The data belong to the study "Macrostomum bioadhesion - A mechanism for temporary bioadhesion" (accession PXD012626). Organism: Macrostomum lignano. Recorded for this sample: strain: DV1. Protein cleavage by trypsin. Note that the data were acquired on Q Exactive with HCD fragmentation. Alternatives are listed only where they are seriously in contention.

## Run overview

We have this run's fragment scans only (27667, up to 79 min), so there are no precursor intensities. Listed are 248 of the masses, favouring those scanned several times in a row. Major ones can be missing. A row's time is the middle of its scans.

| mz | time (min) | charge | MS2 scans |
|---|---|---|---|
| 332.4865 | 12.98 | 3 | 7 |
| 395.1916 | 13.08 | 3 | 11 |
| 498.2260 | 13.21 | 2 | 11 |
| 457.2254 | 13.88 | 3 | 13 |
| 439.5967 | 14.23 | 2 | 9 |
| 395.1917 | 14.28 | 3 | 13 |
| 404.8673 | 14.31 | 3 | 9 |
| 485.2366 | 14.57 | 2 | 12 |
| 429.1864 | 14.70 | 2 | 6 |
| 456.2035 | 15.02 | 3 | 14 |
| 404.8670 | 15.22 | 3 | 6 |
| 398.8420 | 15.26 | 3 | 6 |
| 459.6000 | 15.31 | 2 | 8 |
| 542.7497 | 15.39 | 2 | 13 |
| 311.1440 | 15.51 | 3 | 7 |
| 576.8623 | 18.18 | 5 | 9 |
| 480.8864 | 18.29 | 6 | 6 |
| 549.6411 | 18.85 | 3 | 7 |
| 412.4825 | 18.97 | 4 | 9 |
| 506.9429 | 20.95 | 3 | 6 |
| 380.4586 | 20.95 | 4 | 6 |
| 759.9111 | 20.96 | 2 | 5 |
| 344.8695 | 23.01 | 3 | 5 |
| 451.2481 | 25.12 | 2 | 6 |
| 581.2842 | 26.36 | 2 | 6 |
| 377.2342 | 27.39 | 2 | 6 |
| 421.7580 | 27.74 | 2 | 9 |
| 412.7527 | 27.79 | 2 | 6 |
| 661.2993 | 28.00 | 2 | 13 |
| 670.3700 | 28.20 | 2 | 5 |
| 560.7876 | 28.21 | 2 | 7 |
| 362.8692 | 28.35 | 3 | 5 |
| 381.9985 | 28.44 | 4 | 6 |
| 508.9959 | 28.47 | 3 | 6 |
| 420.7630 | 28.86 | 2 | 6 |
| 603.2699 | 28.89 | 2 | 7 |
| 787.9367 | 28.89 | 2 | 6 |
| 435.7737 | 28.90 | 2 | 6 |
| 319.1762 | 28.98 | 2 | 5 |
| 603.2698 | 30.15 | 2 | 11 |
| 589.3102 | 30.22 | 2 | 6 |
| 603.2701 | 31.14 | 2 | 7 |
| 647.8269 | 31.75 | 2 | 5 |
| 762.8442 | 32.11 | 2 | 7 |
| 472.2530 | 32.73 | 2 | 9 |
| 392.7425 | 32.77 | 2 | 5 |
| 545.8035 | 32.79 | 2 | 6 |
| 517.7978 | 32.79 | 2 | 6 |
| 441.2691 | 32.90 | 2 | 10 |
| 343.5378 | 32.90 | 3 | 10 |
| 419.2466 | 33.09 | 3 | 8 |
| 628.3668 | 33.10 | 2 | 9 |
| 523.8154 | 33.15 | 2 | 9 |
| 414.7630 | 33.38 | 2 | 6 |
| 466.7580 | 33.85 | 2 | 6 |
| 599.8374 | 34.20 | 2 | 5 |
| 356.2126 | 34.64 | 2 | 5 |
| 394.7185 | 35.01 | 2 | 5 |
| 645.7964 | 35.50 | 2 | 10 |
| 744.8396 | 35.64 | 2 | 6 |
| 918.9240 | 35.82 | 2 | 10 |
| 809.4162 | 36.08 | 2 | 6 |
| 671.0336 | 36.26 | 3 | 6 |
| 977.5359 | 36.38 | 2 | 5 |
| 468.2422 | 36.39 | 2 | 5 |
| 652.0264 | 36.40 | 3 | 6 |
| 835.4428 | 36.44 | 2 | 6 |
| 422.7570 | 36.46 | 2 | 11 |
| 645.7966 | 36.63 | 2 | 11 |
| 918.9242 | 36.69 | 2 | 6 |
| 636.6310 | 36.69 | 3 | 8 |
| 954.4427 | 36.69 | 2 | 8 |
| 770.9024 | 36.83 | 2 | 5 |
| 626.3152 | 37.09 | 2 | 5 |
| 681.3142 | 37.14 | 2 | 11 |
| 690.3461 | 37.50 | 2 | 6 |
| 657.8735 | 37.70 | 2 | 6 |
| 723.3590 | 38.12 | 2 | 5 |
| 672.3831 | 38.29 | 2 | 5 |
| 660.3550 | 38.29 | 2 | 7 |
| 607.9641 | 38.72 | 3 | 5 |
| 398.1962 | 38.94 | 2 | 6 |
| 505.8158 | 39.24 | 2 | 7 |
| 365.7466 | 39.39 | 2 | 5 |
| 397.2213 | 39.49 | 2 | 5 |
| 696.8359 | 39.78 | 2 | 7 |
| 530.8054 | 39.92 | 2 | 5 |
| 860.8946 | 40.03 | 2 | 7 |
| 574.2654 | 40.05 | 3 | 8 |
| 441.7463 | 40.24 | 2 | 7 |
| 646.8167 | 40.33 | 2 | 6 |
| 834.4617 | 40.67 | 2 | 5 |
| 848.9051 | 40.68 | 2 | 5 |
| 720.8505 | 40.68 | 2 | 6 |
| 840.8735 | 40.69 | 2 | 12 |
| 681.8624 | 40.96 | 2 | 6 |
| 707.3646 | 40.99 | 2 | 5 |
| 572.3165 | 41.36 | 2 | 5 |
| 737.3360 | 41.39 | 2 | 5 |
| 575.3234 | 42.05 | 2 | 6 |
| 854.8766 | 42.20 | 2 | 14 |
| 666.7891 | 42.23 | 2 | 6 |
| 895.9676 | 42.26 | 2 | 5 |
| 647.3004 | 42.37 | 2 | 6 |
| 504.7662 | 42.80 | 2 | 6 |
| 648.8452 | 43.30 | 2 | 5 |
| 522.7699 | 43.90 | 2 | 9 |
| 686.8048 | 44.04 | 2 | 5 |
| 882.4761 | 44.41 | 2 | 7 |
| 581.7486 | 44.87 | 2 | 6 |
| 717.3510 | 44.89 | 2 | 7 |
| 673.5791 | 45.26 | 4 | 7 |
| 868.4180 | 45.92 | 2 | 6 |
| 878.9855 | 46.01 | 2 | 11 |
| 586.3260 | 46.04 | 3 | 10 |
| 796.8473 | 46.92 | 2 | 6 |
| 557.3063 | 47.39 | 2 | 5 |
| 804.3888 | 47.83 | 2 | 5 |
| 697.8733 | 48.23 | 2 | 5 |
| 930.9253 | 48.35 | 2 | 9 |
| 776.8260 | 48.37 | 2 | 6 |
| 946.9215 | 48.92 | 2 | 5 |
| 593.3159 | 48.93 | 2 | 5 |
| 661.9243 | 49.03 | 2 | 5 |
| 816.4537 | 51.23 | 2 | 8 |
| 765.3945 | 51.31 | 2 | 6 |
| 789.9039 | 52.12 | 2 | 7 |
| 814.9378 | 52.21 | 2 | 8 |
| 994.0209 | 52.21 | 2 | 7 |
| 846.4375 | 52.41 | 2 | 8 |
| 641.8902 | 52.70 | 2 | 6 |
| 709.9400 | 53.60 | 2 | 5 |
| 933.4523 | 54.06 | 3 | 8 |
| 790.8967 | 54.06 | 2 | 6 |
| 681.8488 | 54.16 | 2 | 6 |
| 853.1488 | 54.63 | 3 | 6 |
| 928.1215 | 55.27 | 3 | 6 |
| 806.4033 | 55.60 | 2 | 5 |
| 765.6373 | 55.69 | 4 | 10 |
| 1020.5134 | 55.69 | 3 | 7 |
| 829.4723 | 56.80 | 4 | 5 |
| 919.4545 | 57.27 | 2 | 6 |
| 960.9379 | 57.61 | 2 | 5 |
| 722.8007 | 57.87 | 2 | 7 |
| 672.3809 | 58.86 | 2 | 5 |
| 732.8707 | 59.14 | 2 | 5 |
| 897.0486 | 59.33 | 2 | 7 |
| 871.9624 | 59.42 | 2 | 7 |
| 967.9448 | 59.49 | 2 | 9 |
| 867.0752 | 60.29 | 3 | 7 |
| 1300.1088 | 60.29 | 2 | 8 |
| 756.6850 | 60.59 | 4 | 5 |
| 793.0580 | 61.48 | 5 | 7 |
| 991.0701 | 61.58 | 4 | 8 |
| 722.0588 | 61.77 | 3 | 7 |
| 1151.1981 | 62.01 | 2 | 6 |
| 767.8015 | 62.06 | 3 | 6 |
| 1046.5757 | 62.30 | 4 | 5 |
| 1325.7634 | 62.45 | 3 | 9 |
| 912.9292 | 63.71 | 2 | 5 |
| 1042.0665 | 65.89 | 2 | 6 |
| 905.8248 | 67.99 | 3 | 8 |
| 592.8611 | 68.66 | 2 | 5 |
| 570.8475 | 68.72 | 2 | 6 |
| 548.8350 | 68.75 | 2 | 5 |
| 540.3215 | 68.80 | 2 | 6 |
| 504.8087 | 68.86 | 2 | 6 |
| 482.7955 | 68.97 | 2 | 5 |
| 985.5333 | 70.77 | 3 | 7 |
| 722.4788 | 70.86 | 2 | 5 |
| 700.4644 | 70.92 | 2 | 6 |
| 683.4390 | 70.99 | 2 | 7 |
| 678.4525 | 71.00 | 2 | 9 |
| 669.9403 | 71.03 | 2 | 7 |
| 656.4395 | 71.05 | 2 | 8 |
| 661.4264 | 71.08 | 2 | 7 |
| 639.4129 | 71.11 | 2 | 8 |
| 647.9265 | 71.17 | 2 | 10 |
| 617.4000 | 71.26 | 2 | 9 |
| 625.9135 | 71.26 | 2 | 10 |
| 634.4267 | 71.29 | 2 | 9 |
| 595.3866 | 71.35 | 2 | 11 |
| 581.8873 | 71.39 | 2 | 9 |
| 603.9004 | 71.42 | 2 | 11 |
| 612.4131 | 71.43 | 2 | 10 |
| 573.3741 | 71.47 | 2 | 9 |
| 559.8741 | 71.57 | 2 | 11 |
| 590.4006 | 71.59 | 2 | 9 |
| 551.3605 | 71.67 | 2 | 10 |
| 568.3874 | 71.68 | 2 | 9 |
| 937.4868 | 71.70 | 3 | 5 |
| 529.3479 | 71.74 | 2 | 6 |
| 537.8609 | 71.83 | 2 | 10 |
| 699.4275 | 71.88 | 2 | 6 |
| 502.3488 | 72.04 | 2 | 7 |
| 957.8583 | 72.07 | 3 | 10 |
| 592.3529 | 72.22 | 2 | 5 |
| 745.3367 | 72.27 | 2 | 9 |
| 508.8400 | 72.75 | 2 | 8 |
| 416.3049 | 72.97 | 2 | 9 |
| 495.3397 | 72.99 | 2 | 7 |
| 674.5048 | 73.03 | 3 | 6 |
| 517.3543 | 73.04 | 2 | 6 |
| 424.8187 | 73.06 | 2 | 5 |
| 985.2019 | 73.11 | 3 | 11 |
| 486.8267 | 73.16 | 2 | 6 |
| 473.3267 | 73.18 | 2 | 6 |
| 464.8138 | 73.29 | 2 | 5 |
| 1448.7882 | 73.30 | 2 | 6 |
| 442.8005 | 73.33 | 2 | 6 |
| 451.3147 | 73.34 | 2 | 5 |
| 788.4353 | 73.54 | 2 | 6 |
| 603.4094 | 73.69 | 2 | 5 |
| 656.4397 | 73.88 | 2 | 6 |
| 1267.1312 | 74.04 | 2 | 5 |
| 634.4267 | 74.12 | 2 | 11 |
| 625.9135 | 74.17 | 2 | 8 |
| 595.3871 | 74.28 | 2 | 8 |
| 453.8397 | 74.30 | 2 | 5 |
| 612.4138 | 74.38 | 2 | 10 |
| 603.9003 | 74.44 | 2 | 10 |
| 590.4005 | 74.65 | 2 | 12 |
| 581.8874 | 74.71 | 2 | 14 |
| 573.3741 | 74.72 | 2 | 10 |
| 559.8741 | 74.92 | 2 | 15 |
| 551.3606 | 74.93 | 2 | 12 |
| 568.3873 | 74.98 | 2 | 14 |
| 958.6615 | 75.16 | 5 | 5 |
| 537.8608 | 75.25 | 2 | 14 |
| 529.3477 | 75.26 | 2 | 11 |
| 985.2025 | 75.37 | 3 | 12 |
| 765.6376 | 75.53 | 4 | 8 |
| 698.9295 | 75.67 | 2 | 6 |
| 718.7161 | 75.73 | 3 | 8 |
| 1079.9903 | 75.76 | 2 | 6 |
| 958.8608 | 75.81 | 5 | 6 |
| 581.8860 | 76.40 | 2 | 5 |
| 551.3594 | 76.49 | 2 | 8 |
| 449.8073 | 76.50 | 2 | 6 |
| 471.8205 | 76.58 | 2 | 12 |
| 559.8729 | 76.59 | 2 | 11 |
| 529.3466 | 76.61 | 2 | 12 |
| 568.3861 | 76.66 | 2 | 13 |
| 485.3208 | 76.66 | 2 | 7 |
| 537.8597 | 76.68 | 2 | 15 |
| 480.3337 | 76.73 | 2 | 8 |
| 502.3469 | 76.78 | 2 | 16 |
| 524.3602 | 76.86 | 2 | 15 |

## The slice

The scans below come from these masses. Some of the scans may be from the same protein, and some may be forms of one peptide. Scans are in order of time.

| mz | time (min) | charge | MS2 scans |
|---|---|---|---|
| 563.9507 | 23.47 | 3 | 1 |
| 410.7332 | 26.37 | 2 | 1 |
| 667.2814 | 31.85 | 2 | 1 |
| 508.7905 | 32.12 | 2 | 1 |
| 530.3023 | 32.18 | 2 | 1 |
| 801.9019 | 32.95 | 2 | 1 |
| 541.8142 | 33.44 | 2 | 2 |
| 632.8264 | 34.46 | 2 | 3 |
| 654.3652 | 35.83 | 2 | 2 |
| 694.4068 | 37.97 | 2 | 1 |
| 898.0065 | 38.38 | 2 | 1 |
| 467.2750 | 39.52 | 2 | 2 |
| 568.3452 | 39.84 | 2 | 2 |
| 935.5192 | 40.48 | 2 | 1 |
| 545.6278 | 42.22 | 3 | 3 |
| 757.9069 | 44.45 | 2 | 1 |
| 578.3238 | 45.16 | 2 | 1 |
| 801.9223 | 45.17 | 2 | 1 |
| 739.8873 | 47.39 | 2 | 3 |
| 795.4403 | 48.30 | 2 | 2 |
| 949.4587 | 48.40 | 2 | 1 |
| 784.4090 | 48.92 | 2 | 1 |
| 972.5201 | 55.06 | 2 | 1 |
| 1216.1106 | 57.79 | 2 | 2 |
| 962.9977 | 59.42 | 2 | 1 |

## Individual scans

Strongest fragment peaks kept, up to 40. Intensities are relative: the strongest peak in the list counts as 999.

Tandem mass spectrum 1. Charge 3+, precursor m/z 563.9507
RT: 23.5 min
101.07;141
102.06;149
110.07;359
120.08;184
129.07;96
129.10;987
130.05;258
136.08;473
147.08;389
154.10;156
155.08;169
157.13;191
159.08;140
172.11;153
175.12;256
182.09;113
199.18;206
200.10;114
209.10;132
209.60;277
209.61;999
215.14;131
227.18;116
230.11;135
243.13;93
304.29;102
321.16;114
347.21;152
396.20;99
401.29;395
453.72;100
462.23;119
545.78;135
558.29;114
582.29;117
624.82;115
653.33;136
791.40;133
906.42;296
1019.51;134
Leading candidate: QALESAAIDNSKDTAR
How sure: 0.99
Peak identities:
| m/z | ion |
|---|---|
| 101.07 | a1 |
| 102.06 | Imm-E |
| 172.11 | a2 |
| 175.12 | y1 |
| 182.09 | b2-H2O |
| 200.10 | b2 |
| 230.11 | internal-SAA |
| 347.21 | y3 |
| 396.20 | y7^2 |
| 453.72 | y8^2 |
| 462.23 | y4 |
| 545.78 | y10^2 |
| 582.29 | b6-H2O |
| 624.82 | y12^2 |
| 653.33 | b7-H2O |
| 791.40 | y7 |
| 906.42 | y8 |
| 1019.51 | y9 |

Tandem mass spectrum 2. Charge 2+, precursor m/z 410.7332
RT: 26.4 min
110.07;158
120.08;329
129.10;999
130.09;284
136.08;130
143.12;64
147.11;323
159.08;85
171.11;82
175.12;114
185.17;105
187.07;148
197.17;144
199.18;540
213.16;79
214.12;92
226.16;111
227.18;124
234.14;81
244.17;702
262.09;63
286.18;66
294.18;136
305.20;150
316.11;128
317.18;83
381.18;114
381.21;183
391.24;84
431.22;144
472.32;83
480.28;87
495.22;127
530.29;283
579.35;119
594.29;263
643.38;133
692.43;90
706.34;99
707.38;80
Leading candidate: ILVNM(ox)SK
How sure: 0.99
Peak identities:
| m/z | ion |
|---|---|
| 129.10 | y1-H2O |
| 130.09 | y1-NH3 |
| 147.11 | y1 |
| 199.18 | a2 |
| 227.18 | b2 |
| 234.14 | y2 |
| 317.18 | y3-CH4SO |
| 381.18 | y3 |
| 431.22 | y4-CH4SO |
| 495.22 | y4 |
| 530.29 | y5-CH4SO |
| 594.29 | y5 |
| 643.38 | y6-CH4SO |

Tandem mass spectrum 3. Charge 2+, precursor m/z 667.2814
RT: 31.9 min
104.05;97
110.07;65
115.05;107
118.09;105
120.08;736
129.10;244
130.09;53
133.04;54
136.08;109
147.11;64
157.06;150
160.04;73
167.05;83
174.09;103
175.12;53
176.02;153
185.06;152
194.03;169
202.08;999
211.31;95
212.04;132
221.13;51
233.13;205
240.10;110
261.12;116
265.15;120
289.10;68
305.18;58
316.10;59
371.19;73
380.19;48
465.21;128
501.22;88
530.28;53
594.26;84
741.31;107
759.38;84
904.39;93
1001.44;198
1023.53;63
Leading candidate: SNMPYFEC(cam)SAK
How sure: 0.99
Peak identities:
| m/z | ion |
|---|---|
| 104.05 | Imm-M |
| 120.08 | Imm-F |
| 129.10 | y1-H2O |
| 130.09 | y1-NH3 |
| 133.04 | Imm-C(cam) |
| 136.08 | Imm-Y |
| 147.11 | y1 |
| 174.09 | a2 |
| 185.06 | b2-NH3 |
| 202.08 | b2 |
| 233.13 | internal-PY-CO |
| 261.12 | internal-PY |
| 305.18 | y3 |
| 316.10 | b3-NH3 |
| 465.21 | y4 |
| 501.22 | y8^2 |
| 594.26 | y5 |
| 904.39 | y7 |
| 1001.44 | y8 |

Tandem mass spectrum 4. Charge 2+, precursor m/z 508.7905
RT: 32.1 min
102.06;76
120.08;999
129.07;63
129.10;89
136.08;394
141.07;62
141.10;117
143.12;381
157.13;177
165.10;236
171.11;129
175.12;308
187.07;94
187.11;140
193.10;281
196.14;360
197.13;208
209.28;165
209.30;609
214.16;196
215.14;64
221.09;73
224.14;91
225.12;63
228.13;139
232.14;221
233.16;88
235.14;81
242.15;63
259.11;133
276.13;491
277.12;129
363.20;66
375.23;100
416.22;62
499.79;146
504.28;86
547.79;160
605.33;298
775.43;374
Leading candidate: QLGITESLR
How sure: 0.99
Peak identities:
| m/z | ion |
|---|---|
| 102.06 | Imm-E |
| 175.12 | y1 |
| 214.16 | a2 |
| 224.14 | b2-H2O |
| 225.12 | b2-NH3 |
| 242.15 | b2 |
| 375.23 | y3 |
| 499.79 | precursor-H2O^2 |
| 504.28 | y4 |
| 605.33 | y5 |
| 775.43 | y7 |

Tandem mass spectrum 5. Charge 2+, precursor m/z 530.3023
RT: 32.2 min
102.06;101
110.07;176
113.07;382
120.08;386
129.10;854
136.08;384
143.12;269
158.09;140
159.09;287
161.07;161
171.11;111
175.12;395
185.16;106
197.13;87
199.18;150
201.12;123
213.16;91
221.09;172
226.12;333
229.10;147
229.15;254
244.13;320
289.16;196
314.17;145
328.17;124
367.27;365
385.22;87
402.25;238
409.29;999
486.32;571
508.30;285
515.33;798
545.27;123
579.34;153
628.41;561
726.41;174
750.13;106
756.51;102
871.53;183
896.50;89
Leading candidate: GMDKILLGGR
How sure: 0.99
Peak identities:
| m/z | ion |
|---|---|
| 158.09 | y1-NH3 |
| 161.07 | a2 |
| 175.12 | y1 |
| 289.16 | y3 |
| 385.22 | y4-NH3 |
| 402.25 | y4 |
| 515.33 | y5 |
| 545.27 | b5 |
| 628.41 | y6 |
| 756.51 | y7 |
| 871.53 | y8 |

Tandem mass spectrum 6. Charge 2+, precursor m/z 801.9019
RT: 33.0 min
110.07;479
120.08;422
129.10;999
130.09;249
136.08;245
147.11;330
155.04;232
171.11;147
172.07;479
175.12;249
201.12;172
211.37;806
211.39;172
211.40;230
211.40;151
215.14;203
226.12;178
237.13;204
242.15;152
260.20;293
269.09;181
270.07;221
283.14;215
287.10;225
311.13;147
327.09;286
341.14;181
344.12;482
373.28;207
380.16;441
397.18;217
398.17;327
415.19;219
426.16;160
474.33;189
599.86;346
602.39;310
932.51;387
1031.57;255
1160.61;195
Leading candidate: NGDGVEVTNDGATILK
How sure: 0.99
Peak identities:
| m/z | ion |
|---|---|
| 129.10 | y1-H2O |
| 130.09 | y1-NH3 |
| 147.11 | y1 |
| 155.04 | b2-NH3 |
| 172.07 | b2 |
| 201.12 | internal-VT |
| 215.14 | internal-TI |
| 260.20 | y2 |
| 269.09 | b3-H2O |
| 270.07 | b3-NH3 |
| 287.10 | b3 |
| 327.09 | b4-NH3 |
| 344.12 | b4 |
| 373.28 | y3 |
| 426.16 | b5-NH3 |
| 474.33 | y4 |
| 602.39 | y6 |
| 932.51 | y9 |
| 1031.57 | y10 |
| 1160.61 | y11 |

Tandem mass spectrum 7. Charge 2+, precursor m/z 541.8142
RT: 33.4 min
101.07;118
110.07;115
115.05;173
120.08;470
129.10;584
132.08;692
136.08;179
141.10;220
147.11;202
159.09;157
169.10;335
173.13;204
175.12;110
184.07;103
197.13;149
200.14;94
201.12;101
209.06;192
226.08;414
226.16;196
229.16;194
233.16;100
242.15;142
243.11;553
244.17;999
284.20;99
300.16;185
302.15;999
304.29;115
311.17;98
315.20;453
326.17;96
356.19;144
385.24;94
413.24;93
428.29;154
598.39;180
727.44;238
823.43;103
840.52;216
Leading candidate: NQLEGIIAPK
How sure: 0.99
Peak identities:
| m/z | ion |
|---|---|
| 101.07 | Imm-Q |
| 129.10 | y1-H2O |
| 147.11 | y1 |
| 226.08 | b2-NH3 |
| 226.16 | y2-H2O |
| 243.11 | b2 |
| 244.17 | y2 |
| 284.20 | internal-GII |
| 300.16 | internal-LEG |
| 315.20 | y3 |
| 356.19 | b3 |
| 413.24 | internal-LEGI |
| 428.29 | y4 |
| 598.39 | y6 |
| 727.44 | y7 |
| 840.52 | y8 |

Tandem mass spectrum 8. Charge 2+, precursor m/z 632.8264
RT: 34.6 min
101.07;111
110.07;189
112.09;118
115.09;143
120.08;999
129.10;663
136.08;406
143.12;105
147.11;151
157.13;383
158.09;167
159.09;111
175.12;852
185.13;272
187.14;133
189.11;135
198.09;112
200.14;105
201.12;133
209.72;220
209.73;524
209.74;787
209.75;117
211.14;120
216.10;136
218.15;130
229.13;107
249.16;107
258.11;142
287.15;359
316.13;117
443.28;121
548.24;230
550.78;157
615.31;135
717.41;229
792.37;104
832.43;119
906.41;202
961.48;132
Leading candidate: FREDLMNIAR
How sure: 0.99
Peak identities:
| m/z | ion |
|---|---|
| 112.09 | Imm-R-NH3 |
| 120.08 | Imm-F |
| 158.09 | y1-NH3 |
| 175.12 | y1 |
| 229.13 | y2-NH3 |
| 287.15 | b2-NH3 |
| 548.24 | b4 |
| 550.78 | y9-NH3^2 |
| 717.41 | y6 |
| 792.37 | b6 |
| 832.43 | y7 |
| 906.41 | b7 |
| 961.48 | y8 |

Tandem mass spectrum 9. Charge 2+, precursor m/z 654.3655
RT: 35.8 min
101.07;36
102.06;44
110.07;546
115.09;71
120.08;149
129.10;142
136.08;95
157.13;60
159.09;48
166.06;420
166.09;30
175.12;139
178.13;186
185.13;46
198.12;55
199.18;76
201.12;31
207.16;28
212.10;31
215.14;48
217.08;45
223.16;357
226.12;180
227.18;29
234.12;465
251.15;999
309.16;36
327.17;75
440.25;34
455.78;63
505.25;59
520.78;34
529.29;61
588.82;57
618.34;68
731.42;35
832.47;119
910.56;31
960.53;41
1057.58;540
Leading candidate: LHPQTIISGWR
How sure: 0.99
Peak identities:
| m/z | ion |
|---|---|
| 101.07 | Imm-Q |
| 110.07 | Imm-H |
| 159.09 | Imm-W |
| 175.12 | y1 |
| 198.12 | internal-PQ-CO |
| 199.18 | internal-II-CO |
| 201.12 | internal-IS |
| 215.14 | internal-TI |
| 223.16 | a2 |
| 226.12 | internal-PQ |
| 227.18 | internal-II |
| 251.15 | b2 |
| 309.16 | internal-PQT-H2O |
| 327.17 | internal-PQT |
| 440.25 | internal-PQTI |
| 505.25 | y4 |
| 520.78 | y9-NH3^2 |
| 529.29 | y9^2 |
| 588.82 | y10-H2O^2 |
| 618.34 | y5 |
| 731.42 | y6 |
| 832.47 | y7 |
| 960.53 | y8 |
| 1057.58 | y9 |

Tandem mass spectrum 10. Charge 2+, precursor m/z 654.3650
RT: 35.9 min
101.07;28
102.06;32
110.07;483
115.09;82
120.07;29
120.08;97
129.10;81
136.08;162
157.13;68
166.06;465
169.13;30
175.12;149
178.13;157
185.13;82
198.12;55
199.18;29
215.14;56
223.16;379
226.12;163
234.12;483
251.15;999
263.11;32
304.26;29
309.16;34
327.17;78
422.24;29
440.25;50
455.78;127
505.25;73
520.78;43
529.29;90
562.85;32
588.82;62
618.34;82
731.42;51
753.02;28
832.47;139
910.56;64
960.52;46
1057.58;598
The same precursor as scan 9 and at about the same time. Shared peaks include that scan's y1, y4, y5, y6, y7, y8, y9 and y9^2.
Leading candidate: LHPQTIISGWR
How sure: 0.99
Peak identities:
| m/z | ion |
|---|---|
| 101.07 | Imm-Q |
| 110.07 | Imm-H |
| 175.12 | y1 |
| 198.12 | internal-PQ-CO |
| 215.14 | internal-TI |
| 223.16 | a2 |
| 226.12 | internal-PQ |
| 251.15 | b2 |
| 309.16 | internal-PQT-H2O |
| 327.17 | internal-PQT |
| 440.25 | internal-PQTI |
| 505.25 | y4 |
| 520.78 | y9-NH3^2 |
| 529.29 | y9^2 |
| 588.82 | y10-H2O^2 |
| 618.34 | y5 |
| 731.42 | y6 |
| 832.47 | y7 |
| 960.52 | y8 |
| 1057.58 | y9 |

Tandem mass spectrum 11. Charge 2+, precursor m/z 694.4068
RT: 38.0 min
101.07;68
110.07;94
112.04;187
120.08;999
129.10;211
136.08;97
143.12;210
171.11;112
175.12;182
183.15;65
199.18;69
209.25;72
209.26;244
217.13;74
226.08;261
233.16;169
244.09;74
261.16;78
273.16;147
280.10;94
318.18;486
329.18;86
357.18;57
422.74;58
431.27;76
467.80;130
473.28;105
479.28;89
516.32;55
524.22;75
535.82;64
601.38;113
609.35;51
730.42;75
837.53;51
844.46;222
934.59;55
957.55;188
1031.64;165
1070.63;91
Leading candidate: GLFIINEKGQLR
How sure: 0.99
Peak identities:
| m/z | ion |
|---|---|
| 101.07 | Imm-Q |
| 120.08 | Imm-F |
| 143.12 | a2 |
| 171.11 | b2 |
| 175.12 | y1 |
| 226.08 | internal-NE-H2O |
| 233.16 | internal-LF-CO |
| 244.09 | internal-NE |
| 261.16 | internal-LF |
| 318.18 | b3 |
| 357.18 | internal-INE |
| 422.74 | y7^2 |
| 431.27 | b4 |
| 473.28 | y4 |
| 479.28 | y8^2 |
| 535.82 | y9^2 |
| 601.38 | y5 |
| 609.35 | y10^2 |
| 730.42 | y6 |
| 844.46 | y7 |
| 957.55 | y8 |
| 1070.63 | y9 |

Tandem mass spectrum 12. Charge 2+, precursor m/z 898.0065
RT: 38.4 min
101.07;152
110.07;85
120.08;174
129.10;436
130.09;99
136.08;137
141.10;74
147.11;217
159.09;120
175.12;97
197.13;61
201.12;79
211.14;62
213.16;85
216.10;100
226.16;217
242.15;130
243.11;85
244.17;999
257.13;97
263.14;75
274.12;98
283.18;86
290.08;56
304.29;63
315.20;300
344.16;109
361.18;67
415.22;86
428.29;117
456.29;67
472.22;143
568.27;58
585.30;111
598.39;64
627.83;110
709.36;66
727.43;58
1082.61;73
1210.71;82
Against scan 7, this peptide measures about 712.38 Da heavier. Recurring here: scan 7's y1, y2, y3, y4, y6 and y7.
Leading candidate: TNQQLKNQLEGIIAPK
How sure: 0.99
Peak identities:
| m/z | ion |
|---|---|
| 101.07 | Imm-Q |
| 129.10 | y1-H2O |
| 130.09 | y1-NH3 |
| 147.11 | y1 |
| 216.10 | b2 |
| 226.16 | y2-H2O |
| 242.15 | internal-QL |
| 243.11 | internal-NQ |
| 244.17 | y2 |
| 257.13 | internal-QQ |
| 315.20 | y3 |
| 344.16 | b3 |
| 428.29 | y4 |
| 472.22 | b4 |
| 568.27 | b5-NH3 |
| 585.30 | b5 |
| 598.39 | y6 |
| 627.83 | b11^2 |
| 727.43 | y7 |
| 1082.61 | y10 |
| 1210.71 | y11 |

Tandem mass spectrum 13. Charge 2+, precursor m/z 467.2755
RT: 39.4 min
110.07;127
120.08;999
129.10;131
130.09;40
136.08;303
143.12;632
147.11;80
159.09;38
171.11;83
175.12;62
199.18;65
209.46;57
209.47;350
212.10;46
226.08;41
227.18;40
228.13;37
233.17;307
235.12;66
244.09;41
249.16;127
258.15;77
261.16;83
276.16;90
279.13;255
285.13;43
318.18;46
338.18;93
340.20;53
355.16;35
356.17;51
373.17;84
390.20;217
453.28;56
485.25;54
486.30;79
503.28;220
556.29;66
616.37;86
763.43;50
Against scan 11, the neutral mass is about 454.26 Da lighter. The peaks in common include that scan's b2 and b3. Moved by the same mass: scan 11's y5 to 147.11 (y1 here), y6 to 276.16 (y2 here), y7 to 390.20 (y3 here), y8 to 503.28 (y4 here), y9 to 616.37 (y5 here).
Leading candidate: GLFIINEK
How sure: 0.95
Peak identities:
| m/z | ion |
|---|---|
| 120.08 | Imm-F |
| 129.10 | y1-H2O |
| 130.09 | y1-NH3 |
| 143.12 | a2 |
| 147.11 | y1 |
| 171.11 | b2 |
| 199.18 | internal-II-CO |
| 226.08 | internal-NE-H2O |
| 227.18 | internal-II |
| 228.13 | internal-IN |
| 233.17 | internal-LF-CO |
| 244.09 | internal-NE |
| 258.15 | y2-H2O |
| 261.16 | internal-LF |
| 276.16 | y2 |
| 318.18 | b3 |
| 373.17 | y3-NH3 |
| 390.20 | y3 |
| 503.28 | y4 |
| 616.37 | y5 |
| 763.43 | y6 |

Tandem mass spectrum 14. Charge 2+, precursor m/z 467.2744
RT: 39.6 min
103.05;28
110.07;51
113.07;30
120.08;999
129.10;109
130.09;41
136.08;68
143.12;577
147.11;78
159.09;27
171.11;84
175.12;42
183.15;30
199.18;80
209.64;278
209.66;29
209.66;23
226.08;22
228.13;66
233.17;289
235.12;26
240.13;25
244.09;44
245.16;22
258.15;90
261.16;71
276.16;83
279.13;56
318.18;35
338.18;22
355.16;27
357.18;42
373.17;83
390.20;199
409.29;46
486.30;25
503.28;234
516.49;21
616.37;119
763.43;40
Same precursor as scan 13 and at about the same time. Shared peaks include scan 13's b2, b3, y1, y2, y3, y4, y5 and y6.
Leading candidate: GLFIINEK
How sure: 0.98
Peak identities:
| m/z | ion |
|---|---|
| 120.08 | Imm-F |
| 129.10 | y1-H2O |
| 130.09 | y1-NH3 |
| 143.12 | a2 |
| 147.11 | y1 |
| 171.11 | b2 |
| 226.08 | internal-NE-H2O |
| 228.13 | internal-IN |
| 233.17 | internal-LF-CO |
| 244.09 | internal-NE |
| 258.15 | y2-H2O |
| 261.16 | internal-LF |
| 276.16 | y2 |
| 318.18 | b3 |
| 357.18 | internal-INE |
| 373.17 | y3-NH3 |
| 390.20 | y3 |
| 503.28 | y4 |
| 616.37 | y5 |
| 763.43 | y6 |

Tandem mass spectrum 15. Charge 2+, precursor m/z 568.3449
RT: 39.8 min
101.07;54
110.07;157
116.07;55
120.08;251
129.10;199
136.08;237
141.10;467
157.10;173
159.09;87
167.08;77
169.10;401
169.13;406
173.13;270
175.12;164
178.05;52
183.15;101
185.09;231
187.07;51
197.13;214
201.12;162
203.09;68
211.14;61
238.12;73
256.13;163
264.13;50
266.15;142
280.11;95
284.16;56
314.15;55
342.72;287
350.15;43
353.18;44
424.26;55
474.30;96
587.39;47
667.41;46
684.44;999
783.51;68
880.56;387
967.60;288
Leading candidate: APSPVPLSLVR
How sure: 0.99
Peak identities:
| m/z | ion |
|---|---|
| 141.10 | a2 |
| 157.10 | internal-PS-CO |
| 167.08 | internal-PS-H2O |
| 169.10 | b2 |
| 169.13 | internal-PV-CO |
| 173.13 | internal-LS-CO |
| 175.12 | y1 |
| 183.15 | internal-PL-CO |
| 185.09 | internal-PS |
| 197.13 | internal-PV |
| 201.12 | internal-LS |
| 211.14 | internal-PL |
| 238.12 | b3-H2O |
| 256.13 | b3 |
| 266.15 | internal-SPV-H2O |
| 284.16 | internal-SPV |
| 342.72 | y6^2 |
| 353.18 | b4 |
| 474.30 | y4 |
| 587.39 | y5 |
| 667.41 | y6-NH3 |
| 684.44 | y6 |
| 783.51 | y7 |
| 880.56 | y8 |
| 967.60 | y9 |

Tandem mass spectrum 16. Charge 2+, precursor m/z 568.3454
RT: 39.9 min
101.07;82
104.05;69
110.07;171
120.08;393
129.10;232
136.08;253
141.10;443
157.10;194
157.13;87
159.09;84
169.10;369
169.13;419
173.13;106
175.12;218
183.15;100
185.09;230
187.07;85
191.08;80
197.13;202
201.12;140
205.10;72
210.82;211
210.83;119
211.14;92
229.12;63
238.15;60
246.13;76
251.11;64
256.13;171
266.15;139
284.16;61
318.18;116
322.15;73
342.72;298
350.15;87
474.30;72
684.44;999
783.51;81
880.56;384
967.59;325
Same precursor as scan 15 and at about the same time. The peaks in common include that scan's b3, y1, y4, y6, y6^2, y7, y8 and y9.
Leading candidate: APSPVPLSLVR
How sure: 0.99
Peak identities:
| m/z | ion |
|---|---|
| 141.10 | a2 |
| 157.10 | internal-PS-CO |
| 169.10 | b2 |
| 169.13 | internal-PV-CO |
| 173.13 | internal-LS-CO |
| 175.12 | y1 |
| 183.15 | internal-PL-CO |
| 185.09 | internal-PS |
| 197.13 | internal-PV |
| 201.12 | internal-LS |
| 211.14 | internal-PL |
| 256.13 | b3 |
| 266.15 | internal-SPV-H2O |
| 284.16 | internal-SPV |
| 342.72 | y6^2 |
| 474.30 | y4 |
| 684.44 | y6 |
| 783.51 | y7 |
| 880.56 | y8 |
| 967.59 | y9 |

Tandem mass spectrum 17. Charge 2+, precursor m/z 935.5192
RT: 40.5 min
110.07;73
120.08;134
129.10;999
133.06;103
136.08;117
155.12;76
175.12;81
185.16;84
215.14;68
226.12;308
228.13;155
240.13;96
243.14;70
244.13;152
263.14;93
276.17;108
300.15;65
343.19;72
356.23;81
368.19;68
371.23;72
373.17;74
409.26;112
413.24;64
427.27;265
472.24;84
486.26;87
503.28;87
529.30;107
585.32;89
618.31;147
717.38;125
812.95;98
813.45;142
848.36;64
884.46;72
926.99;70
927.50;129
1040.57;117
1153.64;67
Leading candidate: LNKAGSGLGELIVDKELN
How sure: 0.99
Peak identities:
| m/z | ion |
|---|---|
| 133.06 | y1 |
| 228.13 | b2 |
| 300.15 | internal-LGE |
| 343.19 | internal-VDK |
| 356.23 | b3 |
| 371.23 | internal-KEL |
| 373.17 | internal-DKE |
| 409.26 | b4-H2O |
| 413.24 | internal-LGEL |
| 427.27 | b4 |
| 486.26 | y4-NH3 |
| 503.28 | y4 |
| 618.31 | y5 |
| 717.38 | y6 |
| 812.95 | b16^2 |
| 813.45 | b16^2 iso1 |
| 926.99 | precursor-NH3^2 |
| 927.50 | precursor-NH3^2 iso1 |
| 1040.57 | b11 |

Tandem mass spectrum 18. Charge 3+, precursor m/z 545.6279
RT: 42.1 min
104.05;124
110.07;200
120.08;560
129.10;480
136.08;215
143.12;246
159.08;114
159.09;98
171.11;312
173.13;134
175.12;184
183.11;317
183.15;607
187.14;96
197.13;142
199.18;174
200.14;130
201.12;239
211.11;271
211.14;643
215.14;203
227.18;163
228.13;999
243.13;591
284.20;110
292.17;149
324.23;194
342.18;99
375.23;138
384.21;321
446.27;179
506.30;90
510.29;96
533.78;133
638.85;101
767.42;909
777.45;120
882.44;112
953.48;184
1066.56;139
Leading candidate: LNMPLLADPSHAISR
How sure: 0.99
Peak identities:
| m/z | ion |
|---|---|
| 104.05 | Imm-M |
| 110.07 | Imm-H |
| 173.13 | internal-IS-CO |
| 175.12 | y1 |
| 183.11 | internal-IS-H2O |
| 183.15 | internal-PL-CO |
| 199.18 | internal-LL-CO |
| 200.14 | a2 |
| 201.12 | internal-IS |
| 211.11 | b2-NH3 |
| 211.14 | internal-PL |
| 227.18 | internal-LL |
| 228.13 | b2 |
| 292.17 | y5^2 |
| 324.23 | internal-PLL |
| 342.18 | internal-MPL |
| 375.23 | y3 |
| 384.21 | y7^2 |
| 446.27 | y4 |
| 510.29 | internal-PLLAD |
| 533.78 | y10^2 |
| 638.85 | y12^2 |
| 767.42 | y7 |
| 882.44 | y8 |
| 953.48 | y9 |
| 1066.56 | y10 |

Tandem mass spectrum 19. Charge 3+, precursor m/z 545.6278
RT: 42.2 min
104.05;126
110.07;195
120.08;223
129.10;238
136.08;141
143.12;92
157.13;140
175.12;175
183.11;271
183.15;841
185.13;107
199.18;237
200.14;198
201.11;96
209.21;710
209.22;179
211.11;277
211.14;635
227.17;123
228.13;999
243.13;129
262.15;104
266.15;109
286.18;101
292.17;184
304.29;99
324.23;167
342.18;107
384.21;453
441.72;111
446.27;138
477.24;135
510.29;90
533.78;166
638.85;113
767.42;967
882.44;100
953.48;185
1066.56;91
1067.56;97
The same precursor as scan 18 and at about the same time. Recurring here: scan 18's y5^2, y7, y7^2, y8, y9, y10, y10^2 and y12^2.
Leading candidate: LNMPLLADPSHAISR
How sure: 0.99
Peak identities:
| m/z | ion |
|---|---|
| 104.05 | Imm-M |
| 110.07 | Imm-H |
| 157.13 | internal-LA-CO |
| 175.12 | y1 |
| 183.15 | internal-PL-CO |
| 185.13 | internal-LA |
| 199.18 | internal-LL-CO |
| 200.14 | a2 |
| 211.11 | b2-NH3 |
| 211.14 | internal-PL |
| 227.17 | internal-LL |
| 228.13 | b2 |
| 262.15 | y2 |
| 292.17 | y5^2 |
| 324.23 | internal-PLL |
| 342.18 | internal-MPL |
| 384.21 | y7^2 |
| 441.72 | y8^2 |
| 446.27 | y4 |
| 477.24 | y9^2 |
| 510.29 | internal-PLLAD |
| 533.78 | y10^2 |
| 638.85 | y12^2 |
| 767.42 | y7 |
| 882.44 | y8 |
| 953.48 | y9 |
| 1066.56 | y10 |
| 1067.56 | y10 iso1 |

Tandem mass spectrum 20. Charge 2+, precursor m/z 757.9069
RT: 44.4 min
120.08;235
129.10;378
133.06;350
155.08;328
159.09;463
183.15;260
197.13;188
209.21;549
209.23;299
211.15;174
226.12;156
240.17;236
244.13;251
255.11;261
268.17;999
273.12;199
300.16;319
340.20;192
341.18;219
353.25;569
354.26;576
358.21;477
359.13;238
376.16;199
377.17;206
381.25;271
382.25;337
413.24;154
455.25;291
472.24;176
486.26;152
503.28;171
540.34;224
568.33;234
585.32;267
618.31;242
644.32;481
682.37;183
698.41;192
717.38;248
Against scan 17, this peptide measures about 355.22 Da lighter. Recurring here: scan 17's y1, y4, y5 and y6.
Leading candidate: AGSGLGELIVDKELN
How sure: 0.90
Peak identities:
| m/z | ion |
|---|---|
| 133.06 | y1 |
| 255.11 | b4-H2O |
| 273.12 | b4 |
| 486.26 | y4-NH3 |
| 503.28 | y4 |
| 618.31 | y5 |
| 717.38 | y6 |

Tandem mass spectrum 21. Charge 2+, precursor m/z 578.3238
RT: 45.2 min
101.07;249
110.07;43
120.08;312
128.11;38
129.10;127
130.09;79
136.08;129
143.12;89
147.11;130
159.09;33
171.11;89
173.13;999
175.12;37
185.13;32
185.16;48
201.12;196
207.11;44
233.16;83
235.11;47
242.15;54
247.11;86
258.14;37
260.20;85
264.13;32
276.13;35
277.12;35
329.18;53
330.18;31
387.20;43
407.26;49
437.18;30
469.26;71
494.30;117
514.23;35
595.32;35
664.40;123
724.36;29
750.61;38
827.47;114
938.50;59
Leading candidate: SLQYGLSFIK
How sure: 0.99
Peak identities:
| m/z | ion |
|---|---|
| 101.07 | Imm-Q |
| 120.08 | Imm-F |
| 129.10 | y1-H2O |
| 130.09 | y1-NH3 |
| 136.08 | Imm-Y |
| 143.12 | internal-GL-CO |
| 147.11 | y1 |
| 171.11 | internal-GL |
| 173.13 | a2 |
| 201.12 | b2 |
| 207.11 | internal-SF-CO |
| 235.11 | internal-SF |
| 242.15 | internal-LQ |
| 258.14 | internal-GLS |
| 260.20 | y2 |
| 329.18 | b3 |
| 407.26 | y3 |
| 469.26 | y8-H2O^2 |
| 494.30 | y4 |
| 664.40 | y6 |
| 827.47 | y7 |
| 938.50 | y8-NH3 |

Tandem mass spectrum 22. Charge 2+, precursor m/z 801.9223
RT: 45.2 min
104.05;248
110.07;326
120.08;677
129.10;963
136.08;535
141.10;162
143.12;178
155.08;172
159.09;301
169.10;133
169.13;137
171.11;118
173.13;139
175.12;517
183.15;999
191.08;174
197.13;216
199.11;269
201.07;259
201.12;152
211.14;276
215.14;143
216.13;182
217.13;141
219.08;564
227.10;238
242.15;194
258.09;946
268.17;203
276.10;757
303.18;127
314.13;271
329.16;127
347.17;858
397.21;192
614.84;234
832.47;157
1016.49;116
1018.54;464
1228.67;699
Leading candidate: MSGVPLGEAC(cam)TIVLR
How sure: 0.90
Peak identities:
| m/z | ion |
|---|---|
| 104.05 | Imm-M |
| 175.12 | y1 |
| 191.08 | a2 |
| 201.07 | b2-H2O |
| 219.08 | b2 |
| 258.09 | b3-H2O |
| 268.17 | internal-PLG |
| 276.10 | b3 |
| 397.21 | internal-PLGE |
| 614.84 | y11^2 |
| 832.47 | y7 |
| 1018.54 | y9 |
| 1228.67 | y11 |

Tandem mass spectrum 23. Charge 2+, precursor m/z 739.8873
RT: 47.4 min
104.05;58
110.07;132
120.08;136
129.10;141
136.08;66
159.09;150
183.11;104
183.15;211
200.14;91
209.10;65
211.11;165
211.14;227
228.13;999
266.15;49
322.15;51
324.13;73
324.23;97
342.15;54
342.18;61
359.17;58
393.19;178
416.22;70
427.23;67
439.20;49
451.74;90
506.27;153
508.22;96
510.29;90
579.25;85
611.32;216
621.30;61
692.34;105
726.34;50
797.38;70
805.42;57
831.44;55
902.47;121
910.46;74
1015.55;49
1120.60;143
Relative to scan 19, the neutral mass is about 156.10 Da lighter. Recurring here: scan 19's b2. Shifted by that mass: scan 19's y7 to 611.32 (y6 here), y8 to 726.34 (y7 here), y9 to 797.38 (y8 here), y10 to 910.46 (y9 here).
Leading candidate: LNMPLLADPSHAIS
How sure: 0.99
Peak identities:
| m/z | ion |
|---|---|
| 104.05 | Imm-M |
| 110.07 | Imm-H |
| 183.15 | internal-PL-CO |
| 200.14 | a2 |
| 209.10 | internal-HA |
| 211.11 | b2-NH3 |
| 211.14 | internal-PL |
| 228.13 | b2 |
| 322.15 | internal-PSH |
| 324.23 | internal-PLL |
| 342.15 | b3-NH3 |
| 342.18 | internal-MPL |
| 359.17 | b3 |
| 393.19 | internal-PSHA |
| 427.23 | y4 |
| 439.20 | b4-NH3 |
| 506.27 | internal-PSHAI |
| 510.29 | internal-PLLAD |
| 611.32 | y6 |
| 726.34 | y7 |
| 797.38 | y8 |
| 910.46 | y9 |
| 1120.60 | y11 |

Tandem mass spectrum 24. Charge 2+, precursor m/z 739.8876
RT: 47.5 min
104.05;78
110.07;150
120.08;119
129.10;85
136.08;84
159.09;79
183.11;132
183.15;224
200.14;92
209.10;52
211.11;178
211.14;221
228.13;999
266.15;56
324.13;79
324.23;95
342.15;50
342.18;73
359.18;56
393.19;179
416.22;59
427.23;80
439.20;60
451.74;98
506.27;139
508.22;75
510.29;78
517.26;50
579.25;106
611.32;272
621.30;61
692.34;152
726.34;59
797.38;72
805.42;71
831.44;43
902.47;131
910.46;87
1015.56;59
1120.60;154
The same precursor as scan 23 and at about the same time. The peaks in common include that scan's b2, b3, y4, y6, y7, y8, y9 and y11.
Leading candidate: LNMPLLADPSHAIS
How sure: 0.99
Peak identities:
| m/z | ion |
|---|---|
| 104.05 | Imm-M |
| 110.07 | Imm-H |
| 183.15 | internal-PL-CO |
| 200.14 | a2 |
| 209.10 | internal-HA |
| 211.11 | b2-NH3 |
| 211.14 | internal-PL |
| 228.13 | b2 |
| 324.23 | internal-PLL |
| 342.15 | b3-NH3 |
| 342.18 | internal-MPL |
| 359.18 | b3 |
| 393.19 | internal-PSHA |
| 427.23 | y4 |
| 439.20 | b4-NH3 |
| 506.27 | internal-PSHAI |
| 510.29 | internal-PLLAD |
| 611.32 | y6 |
| 726.34 | y7 |
| 797.38 | y8 |
| 910.46 | y9 |
| 1120.60 | y11 |

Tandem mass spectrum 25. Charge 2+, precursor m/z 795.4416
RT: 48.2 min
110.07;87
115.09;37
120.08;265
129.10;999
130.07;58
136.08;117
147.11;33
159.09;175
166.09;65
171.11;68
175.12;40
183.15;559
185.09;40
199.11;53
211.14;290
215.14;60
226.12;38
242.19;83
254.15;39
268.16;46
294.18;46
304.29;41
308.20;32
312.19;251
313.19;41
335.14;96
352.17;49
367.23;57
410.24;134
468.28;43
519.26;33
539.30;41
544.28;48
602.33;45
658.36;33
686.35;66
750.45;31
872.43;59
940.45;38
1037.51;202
Leading candidate: LKPITPPSKFEWF
How sure: 0.65
Peak identities:
| m/z | ion |
|---|---|
| 120.08 | Imm-F |
| 159.09 | Imm-W |
| 166.09 | y1 |
| 242.19 | b2 |
| 294.18 | internal-PIT-H2O |
| 312.19 | internal-PIT |
| 313.19 | internal-PSK |
| 352.17 | y2 |
| 410.24 | internal-PPSK |
| 519.26 | y8^2 |
| 686.35 | internal-PPSKFE |
| 940.45 | y7 |
| 1037.51 | y8 |

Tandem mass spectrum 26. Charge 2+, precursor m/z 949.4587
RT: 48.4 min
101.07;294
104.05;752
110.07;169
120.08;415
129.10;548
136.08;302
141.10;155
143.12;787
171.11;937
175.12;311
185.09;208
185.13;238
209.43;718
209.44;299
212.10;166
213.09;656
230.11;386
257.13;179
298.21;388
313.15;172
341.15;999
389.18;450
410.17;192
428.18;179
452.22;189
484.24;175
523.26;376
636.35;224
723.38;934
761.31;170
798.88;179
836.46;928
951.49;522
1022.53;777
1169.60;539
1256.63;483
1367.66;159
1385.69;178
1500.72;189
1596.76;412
Leading candidate: AVMPDQSFADISLANYR
How sure: 0.99
Peak identities:
| m/z | ion |
|---|---|
| 101.07 | Imm-Q |
| 104.05 | Imm-M |
| 120.08 | Imm-F |
| 136.08 | Imm-Y |
| 143.12 | a2 |
| 171.11 | b2 |
| 175.12 | y1 |
| 185.09 | internal-PD-CO |
| 185.13 | internal-LA |
| 213.09 | internal-PD |
| 341.15 | internal-PDQ |
| 428.18 | internal-PDQS |
| 452.22 | y3 |
| 523.26 | y4 |
| 636.35 | y5 |
| 723.38 | y6 |
| 798.88 | y14^2 |
| 836.46 | y7 |
| 951.49 | y8 |
| 1022.53 | y9 |
| 1169.60 | y10 |
| 1256.63 | y11 |
| 1367.66 | y12-NH3 |
| 1596.76 | y14 |

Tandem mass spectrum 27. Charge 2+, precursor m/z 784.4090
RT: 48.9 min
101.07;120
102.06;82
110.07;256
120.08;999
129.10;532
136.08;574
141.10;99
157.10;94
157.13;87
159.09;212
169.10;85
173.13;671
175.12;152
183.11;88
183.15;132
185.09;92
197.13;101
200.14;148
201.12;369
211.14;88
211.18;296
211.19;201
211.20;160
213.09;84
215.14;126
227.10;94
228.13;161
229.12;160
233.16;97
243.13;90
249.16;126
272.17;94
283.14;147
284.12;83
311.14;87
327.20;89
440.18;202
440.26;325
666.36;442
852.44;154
Leading candidate: SILDSSLWPEPAPR
How sure: 0.90
Peak identities:
| m/z | ion |
|---|---|
| 102.06 | Imm-E |
| 159.09 | Imm-W |
| 173.13 | a2 |
| 175.12 | y1 |
| 183.11 | b2-H2O |
| 201.12 | b2 |
| 272.17 | y2 |
| 440.26 | y4 |
| 666.36 | y6 |
| 852.44 | y7 |

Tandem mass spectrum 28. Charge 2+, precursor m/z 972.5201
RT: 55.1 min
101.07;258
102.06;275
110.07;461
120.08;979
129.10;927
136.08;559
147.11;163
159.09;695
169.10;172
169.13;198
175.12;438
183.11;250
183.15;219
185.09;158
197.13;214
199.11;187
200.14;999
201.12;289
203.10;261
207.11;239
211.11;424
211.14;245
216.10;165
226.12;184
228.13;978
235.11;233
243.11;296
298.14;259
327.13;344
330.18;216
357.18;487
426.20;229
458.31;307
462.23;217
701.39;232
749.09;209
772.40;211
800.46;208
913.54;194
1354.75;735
Leading candidate: FSLNQPAC(cam)LLVQDAIVR
How sure: 0.99
Peak identities:
| m/z | ion |
|---|---|
| 101.07 | Imm-Q |
| 120.08 | Imm-F |
| 175.12 | y1 |
| 207.11 | a2 |
| 235.11 | b2 |
| 330.18 | b3-H2O |
| 458.31 | y4 |
| 462.23 | b4 |
| 701.39 | y6 |
| 800.46 | y7 |
| 913.54 | y8 |
| 1354.75 | y12 |

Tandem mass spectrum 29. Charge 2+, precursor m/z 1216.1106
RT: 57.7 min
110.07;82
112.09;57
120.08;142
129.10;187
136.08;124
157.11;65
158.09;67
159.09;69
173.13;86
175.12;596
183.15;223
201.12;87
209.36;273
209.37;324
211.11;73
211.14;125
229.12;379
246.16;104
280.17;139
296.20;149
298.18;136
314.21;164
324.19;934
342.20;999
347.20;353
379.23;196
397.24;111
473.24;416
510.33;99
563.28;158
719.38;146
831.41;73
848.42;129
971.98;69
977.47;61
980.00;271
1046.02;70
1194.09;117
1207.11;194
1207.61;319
Leading candidate: (ac)-VSLMPISVLSQGAEEERSETAR
How sure: 0.99
Peak identities:
| m/z | ion |
|---|---|
| 112.09 | Imm-R-NH3 |
| 157.11 | y1-H2O |
| 158.09 | y1-NH3 |
| 175.12 | y1 |
| 183.15 | internal-PI-CO |
| 201.12 | a2 |
| 211.11 | b2-H2O |
| 211.14 | internal-PI |
| 229.12 | b2 |
| 246.16 | y2 |
| 280.17 | internal-PIS-H2O |
| 298.18 | internal-PIS |
| 314.21 | a3 |
| 324.19 | b3-H2O |
| 342.20 | b3 |
| 347.20 | y3 |
| 397.24 | internal-PISV |
| 473.24 | b4 |
| 510.33 | internal-PISVL |
| 563.28 | y5 |
| 719.38 | y6 |
| 831.41 | y15^2 |
| 848.42 | y7 |
| 977.47 | y8 |
| 980.00 | y18^2 |
| 1207.11 | precursor-H2O^2 |
| 1207.61 | precursor-NH3^2 |

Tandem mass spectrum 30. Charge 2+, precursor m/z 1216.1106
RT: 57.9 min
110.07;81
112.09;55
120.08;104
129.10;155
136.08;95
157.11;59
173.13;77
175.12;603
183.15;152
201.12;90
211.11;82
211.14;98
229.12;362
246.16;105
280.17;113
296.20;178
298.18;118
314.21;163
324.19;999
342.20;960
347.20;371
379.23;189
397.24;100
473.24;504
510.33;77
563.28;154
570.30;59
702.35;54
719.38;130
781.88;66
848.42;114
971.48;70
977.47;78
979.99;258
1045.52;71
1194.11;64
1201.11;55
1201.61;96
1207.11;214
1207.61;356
Same precursor as scan 29 and at about the same time. Recurring here: scan 29's y1, y2, y3, y5, y6, y7, y8 and y18^2.
Leading candidate: (ac)-VSLMPISVLSQGAEEERSETAR
How sure: 0.99
Peak identities:
| m/z | ion |
|---|---|
| 112.09 | Imm-R-NH3 |
| 157.11 | y1-H2O |
| 175.12 | y1 |
| 183.15 | internal-PI-CO |
| 201.12 | a2 |
| 211.11 | b2-H2O |
| 211.14 | internal-PI |
| 229.12 | b2 |
| 246.16 | y2 |
| 280.17 | internal-PIS-H2O |
| 298.18 | internal-PIS |
| 314.21 | a3 |
| 324.19 | b3-H2O |
| 342.20 | b3 |
| 347.20 | y3 |
| 397.24 | internal-PISV |
| 473.24 | b4 |
| 510.33 | internal-PISVL |
| 563.28 | y5 |
| 570.30 | b5 |
| 702.35 | y6-NH3 |
| 719.38 | y6 |
| 781.88 | y14^2 |
| 848.42 | y7 |
| 971.48 | y18-NH3^2 |
| 977.47 | y8 |
| 979.99 | y18^2 |
| 1045.52 | y19^2 |
| 1207.11 | precursor-H2O^2 |
| 1207.61 | precursor-NH3^2 |

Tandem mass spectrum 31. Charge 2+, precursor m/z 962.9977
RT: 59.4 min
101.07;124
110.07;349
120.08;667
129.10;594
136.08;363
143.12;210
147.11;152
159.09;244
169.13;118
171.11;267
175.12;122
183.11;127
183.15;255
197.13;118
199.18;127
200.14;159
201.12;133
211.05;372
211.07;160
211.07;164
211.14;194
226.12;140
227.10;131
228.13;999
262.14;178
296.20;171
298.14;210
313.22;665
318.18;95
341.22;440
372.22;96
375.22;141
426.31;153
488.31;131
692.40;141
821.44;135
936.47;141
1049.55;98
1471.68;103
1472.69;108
Leading candidate: LGGLLGDSYLDEGFLLDK
How sure: 0.99
Peak identities:
| m/z | ion |
|---|---|
| 120.08 | Imm-F |
| 129.10 | y1-H2O |
| 136.08 | Imm-Y |
| 143.12 | a2 |
| 147.11 | y1 |
| 171.11 | b2 |
| 200.14 | a3 |
| 228.13 | b3 |
| 262.14 | y2 |
| 313.22 | a4 |
| 318.18 | internal-GFL |
| 341.22 | b4 |
| 375.22 | y3 |
| 488.31 | y4 |
| 692.40 | y6 |
| 821.44 | y7 |
| 936.47 | y8 |
| 1049.55 | y9 |
| 1471.68 | y13 |
| 1472.69 | y13 iso1 |

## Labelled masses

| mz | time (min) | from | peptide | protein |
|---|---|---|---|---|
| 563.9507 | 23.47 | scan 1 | QALESAAIDNSKDTAR | T-complex protein 1 subunit beta (A0A267HB37) |
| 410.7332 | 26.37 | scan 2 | ILVNM(ox)SK | T-complex protein 1 subunit beta (A0A267HB37) |
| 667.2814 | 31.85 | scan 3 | SNMPYFEC(cam)SAK | Ras-related protein Rab-7b (A0A1I8HID6) |
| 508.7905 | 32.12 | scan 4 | QLGITESLR | T-complex protein 1 subunit beta (A0A267HB37) |
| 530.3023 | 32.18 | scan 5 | GMDKILLGGR | T-complex protein 1 subunit beta (A0A267HB37) |
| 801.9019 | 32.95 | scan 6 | NGDGVEVTNDGATILK | T-complex protein 1 subunit beta (A0A267HB37) |
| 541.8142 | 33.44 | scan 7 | NQLEGIIAPK | Dynein, axonemal, light intermediate chain 1 (A0A1I8HJS7) |
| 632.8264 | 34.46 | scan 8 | FREDLMNIAR | T-complex protein 1 subunit beta (A0A267HB37) |
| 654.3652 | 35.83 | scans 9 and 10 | LHPQTIISGWR | T-complex protein 1 subunit beta (A0A267HB37) |
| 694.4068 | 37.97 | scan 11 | GLFIINEKGQLR | Thioredoxin peroxidase (A0A267DZ29) |
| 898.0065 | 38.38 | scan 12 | TNQQLKNQLEGIIAPK | Dynein, axonemal, light intermediate chain 1 (A0A1I8HJS7) |
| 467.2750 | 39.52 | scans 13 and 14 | GLFIINEK | Thioredoxin peroxidase (A0A267DZ29) |
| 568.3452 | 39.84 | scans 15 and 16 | APSPVPLSLVR | beta-N-acetylhexosaminidase (A0A267FJU7) |
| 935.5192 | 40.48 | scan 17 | LNKAGSGLGELIVDKELN | Ferritin (A0A267EQM5) |
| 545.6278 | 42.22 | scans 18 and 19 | LNMPLLADPSHAISR | Thioredoxin peroxidase (A0A267DZ29) |
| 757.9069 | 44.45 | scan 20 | AGSGLGELIVDKELN | Ferritin (A0A267EQM5) |
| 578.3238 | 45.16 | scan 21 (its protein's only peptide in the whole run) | SLQYGLSFIK | XRCC1_N domain-containing protein (A0A1I8ITZ0) (rests on one peptide) |
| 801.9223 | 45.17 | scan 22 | MSGVPLGEAC(cam)TIVLR | T-complex protein 1 subunit beta (A0A267HB37) |
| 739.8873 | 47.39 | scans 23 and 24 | LNMPLLADPSHAIS | Thioredoxin peroxidase (A0A267DZ29) |
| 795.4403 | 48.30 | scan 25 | LKPITPPSKFEWF (uncertain) | Ferritin (A0A267EQM5), if the peptide is right |
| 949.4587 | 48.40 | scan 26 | AVMPDQSFADISLANYR | Thioredoxin peroxidase (A0A267DZ29) |
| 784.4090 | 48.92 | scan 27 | SILDSSLWPEPAPR | beta-N-acetylhexosaminidase (A0A267FJU7) |
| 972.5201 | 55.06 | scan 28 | FSLNQPAC(cam)LLVQDAIVR | beta-N-acetylhexosaminidase (A0A267FJU7) |
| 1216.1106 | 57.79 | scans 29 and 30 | (ac)-VSLMPISVLSQGAEEERSETAR | T-complex protein 1 subunit beta (A0A267HB37) |
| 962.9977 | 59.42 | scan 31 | LGGLLGDSYLDEGFLLDK | T-complex protein 1 subunit beta (A0A267HB37) |

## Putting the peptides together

- Scans 1, 2, 4, 5, 6, 8, 9, 10, 22, 29, 30 and 31: 10 peptides of T-complex protein 1 subunit beta (BOX15_Mlig009724g1, A0A267HB37). These scans cover residues 2-23, 45-70, 81-87, 119-129, 137-162, 203-220, 360-374 and 488-496 of its 530 residues.
- Scans 7 and 12: 2 peptides of Dynein, axonemal, light intermediate chain 1 (A0A1I8HJS7). These scans cover residues 243-258 of its 259 residues.
- Scans 11, 13, 14, 18, 19, 23, 24 and 26: 5 peptides of Thioredoxin peroxidase (BOX15_Mlig001693g3, A0A267DZ29). These scans cover residues 97-113, 178-192 and 207-218 of its 276 residues.
- Scans 15, 16, 27 and 28: 3 peptides of beta-N-acetylhexosaminidase (BOX15_Mlig004493g3, A0A267FJU7). These scans cover residues 52-68, 72-85 and 119-129 of its 561 residues.
- Scans 17 and 20: 2 peptides of Ferritin (BOX15_Mlig020667g1, A0A267EQM5). These scans cover residues 227-244 of its 244 residues. Scan 25 may belong here too.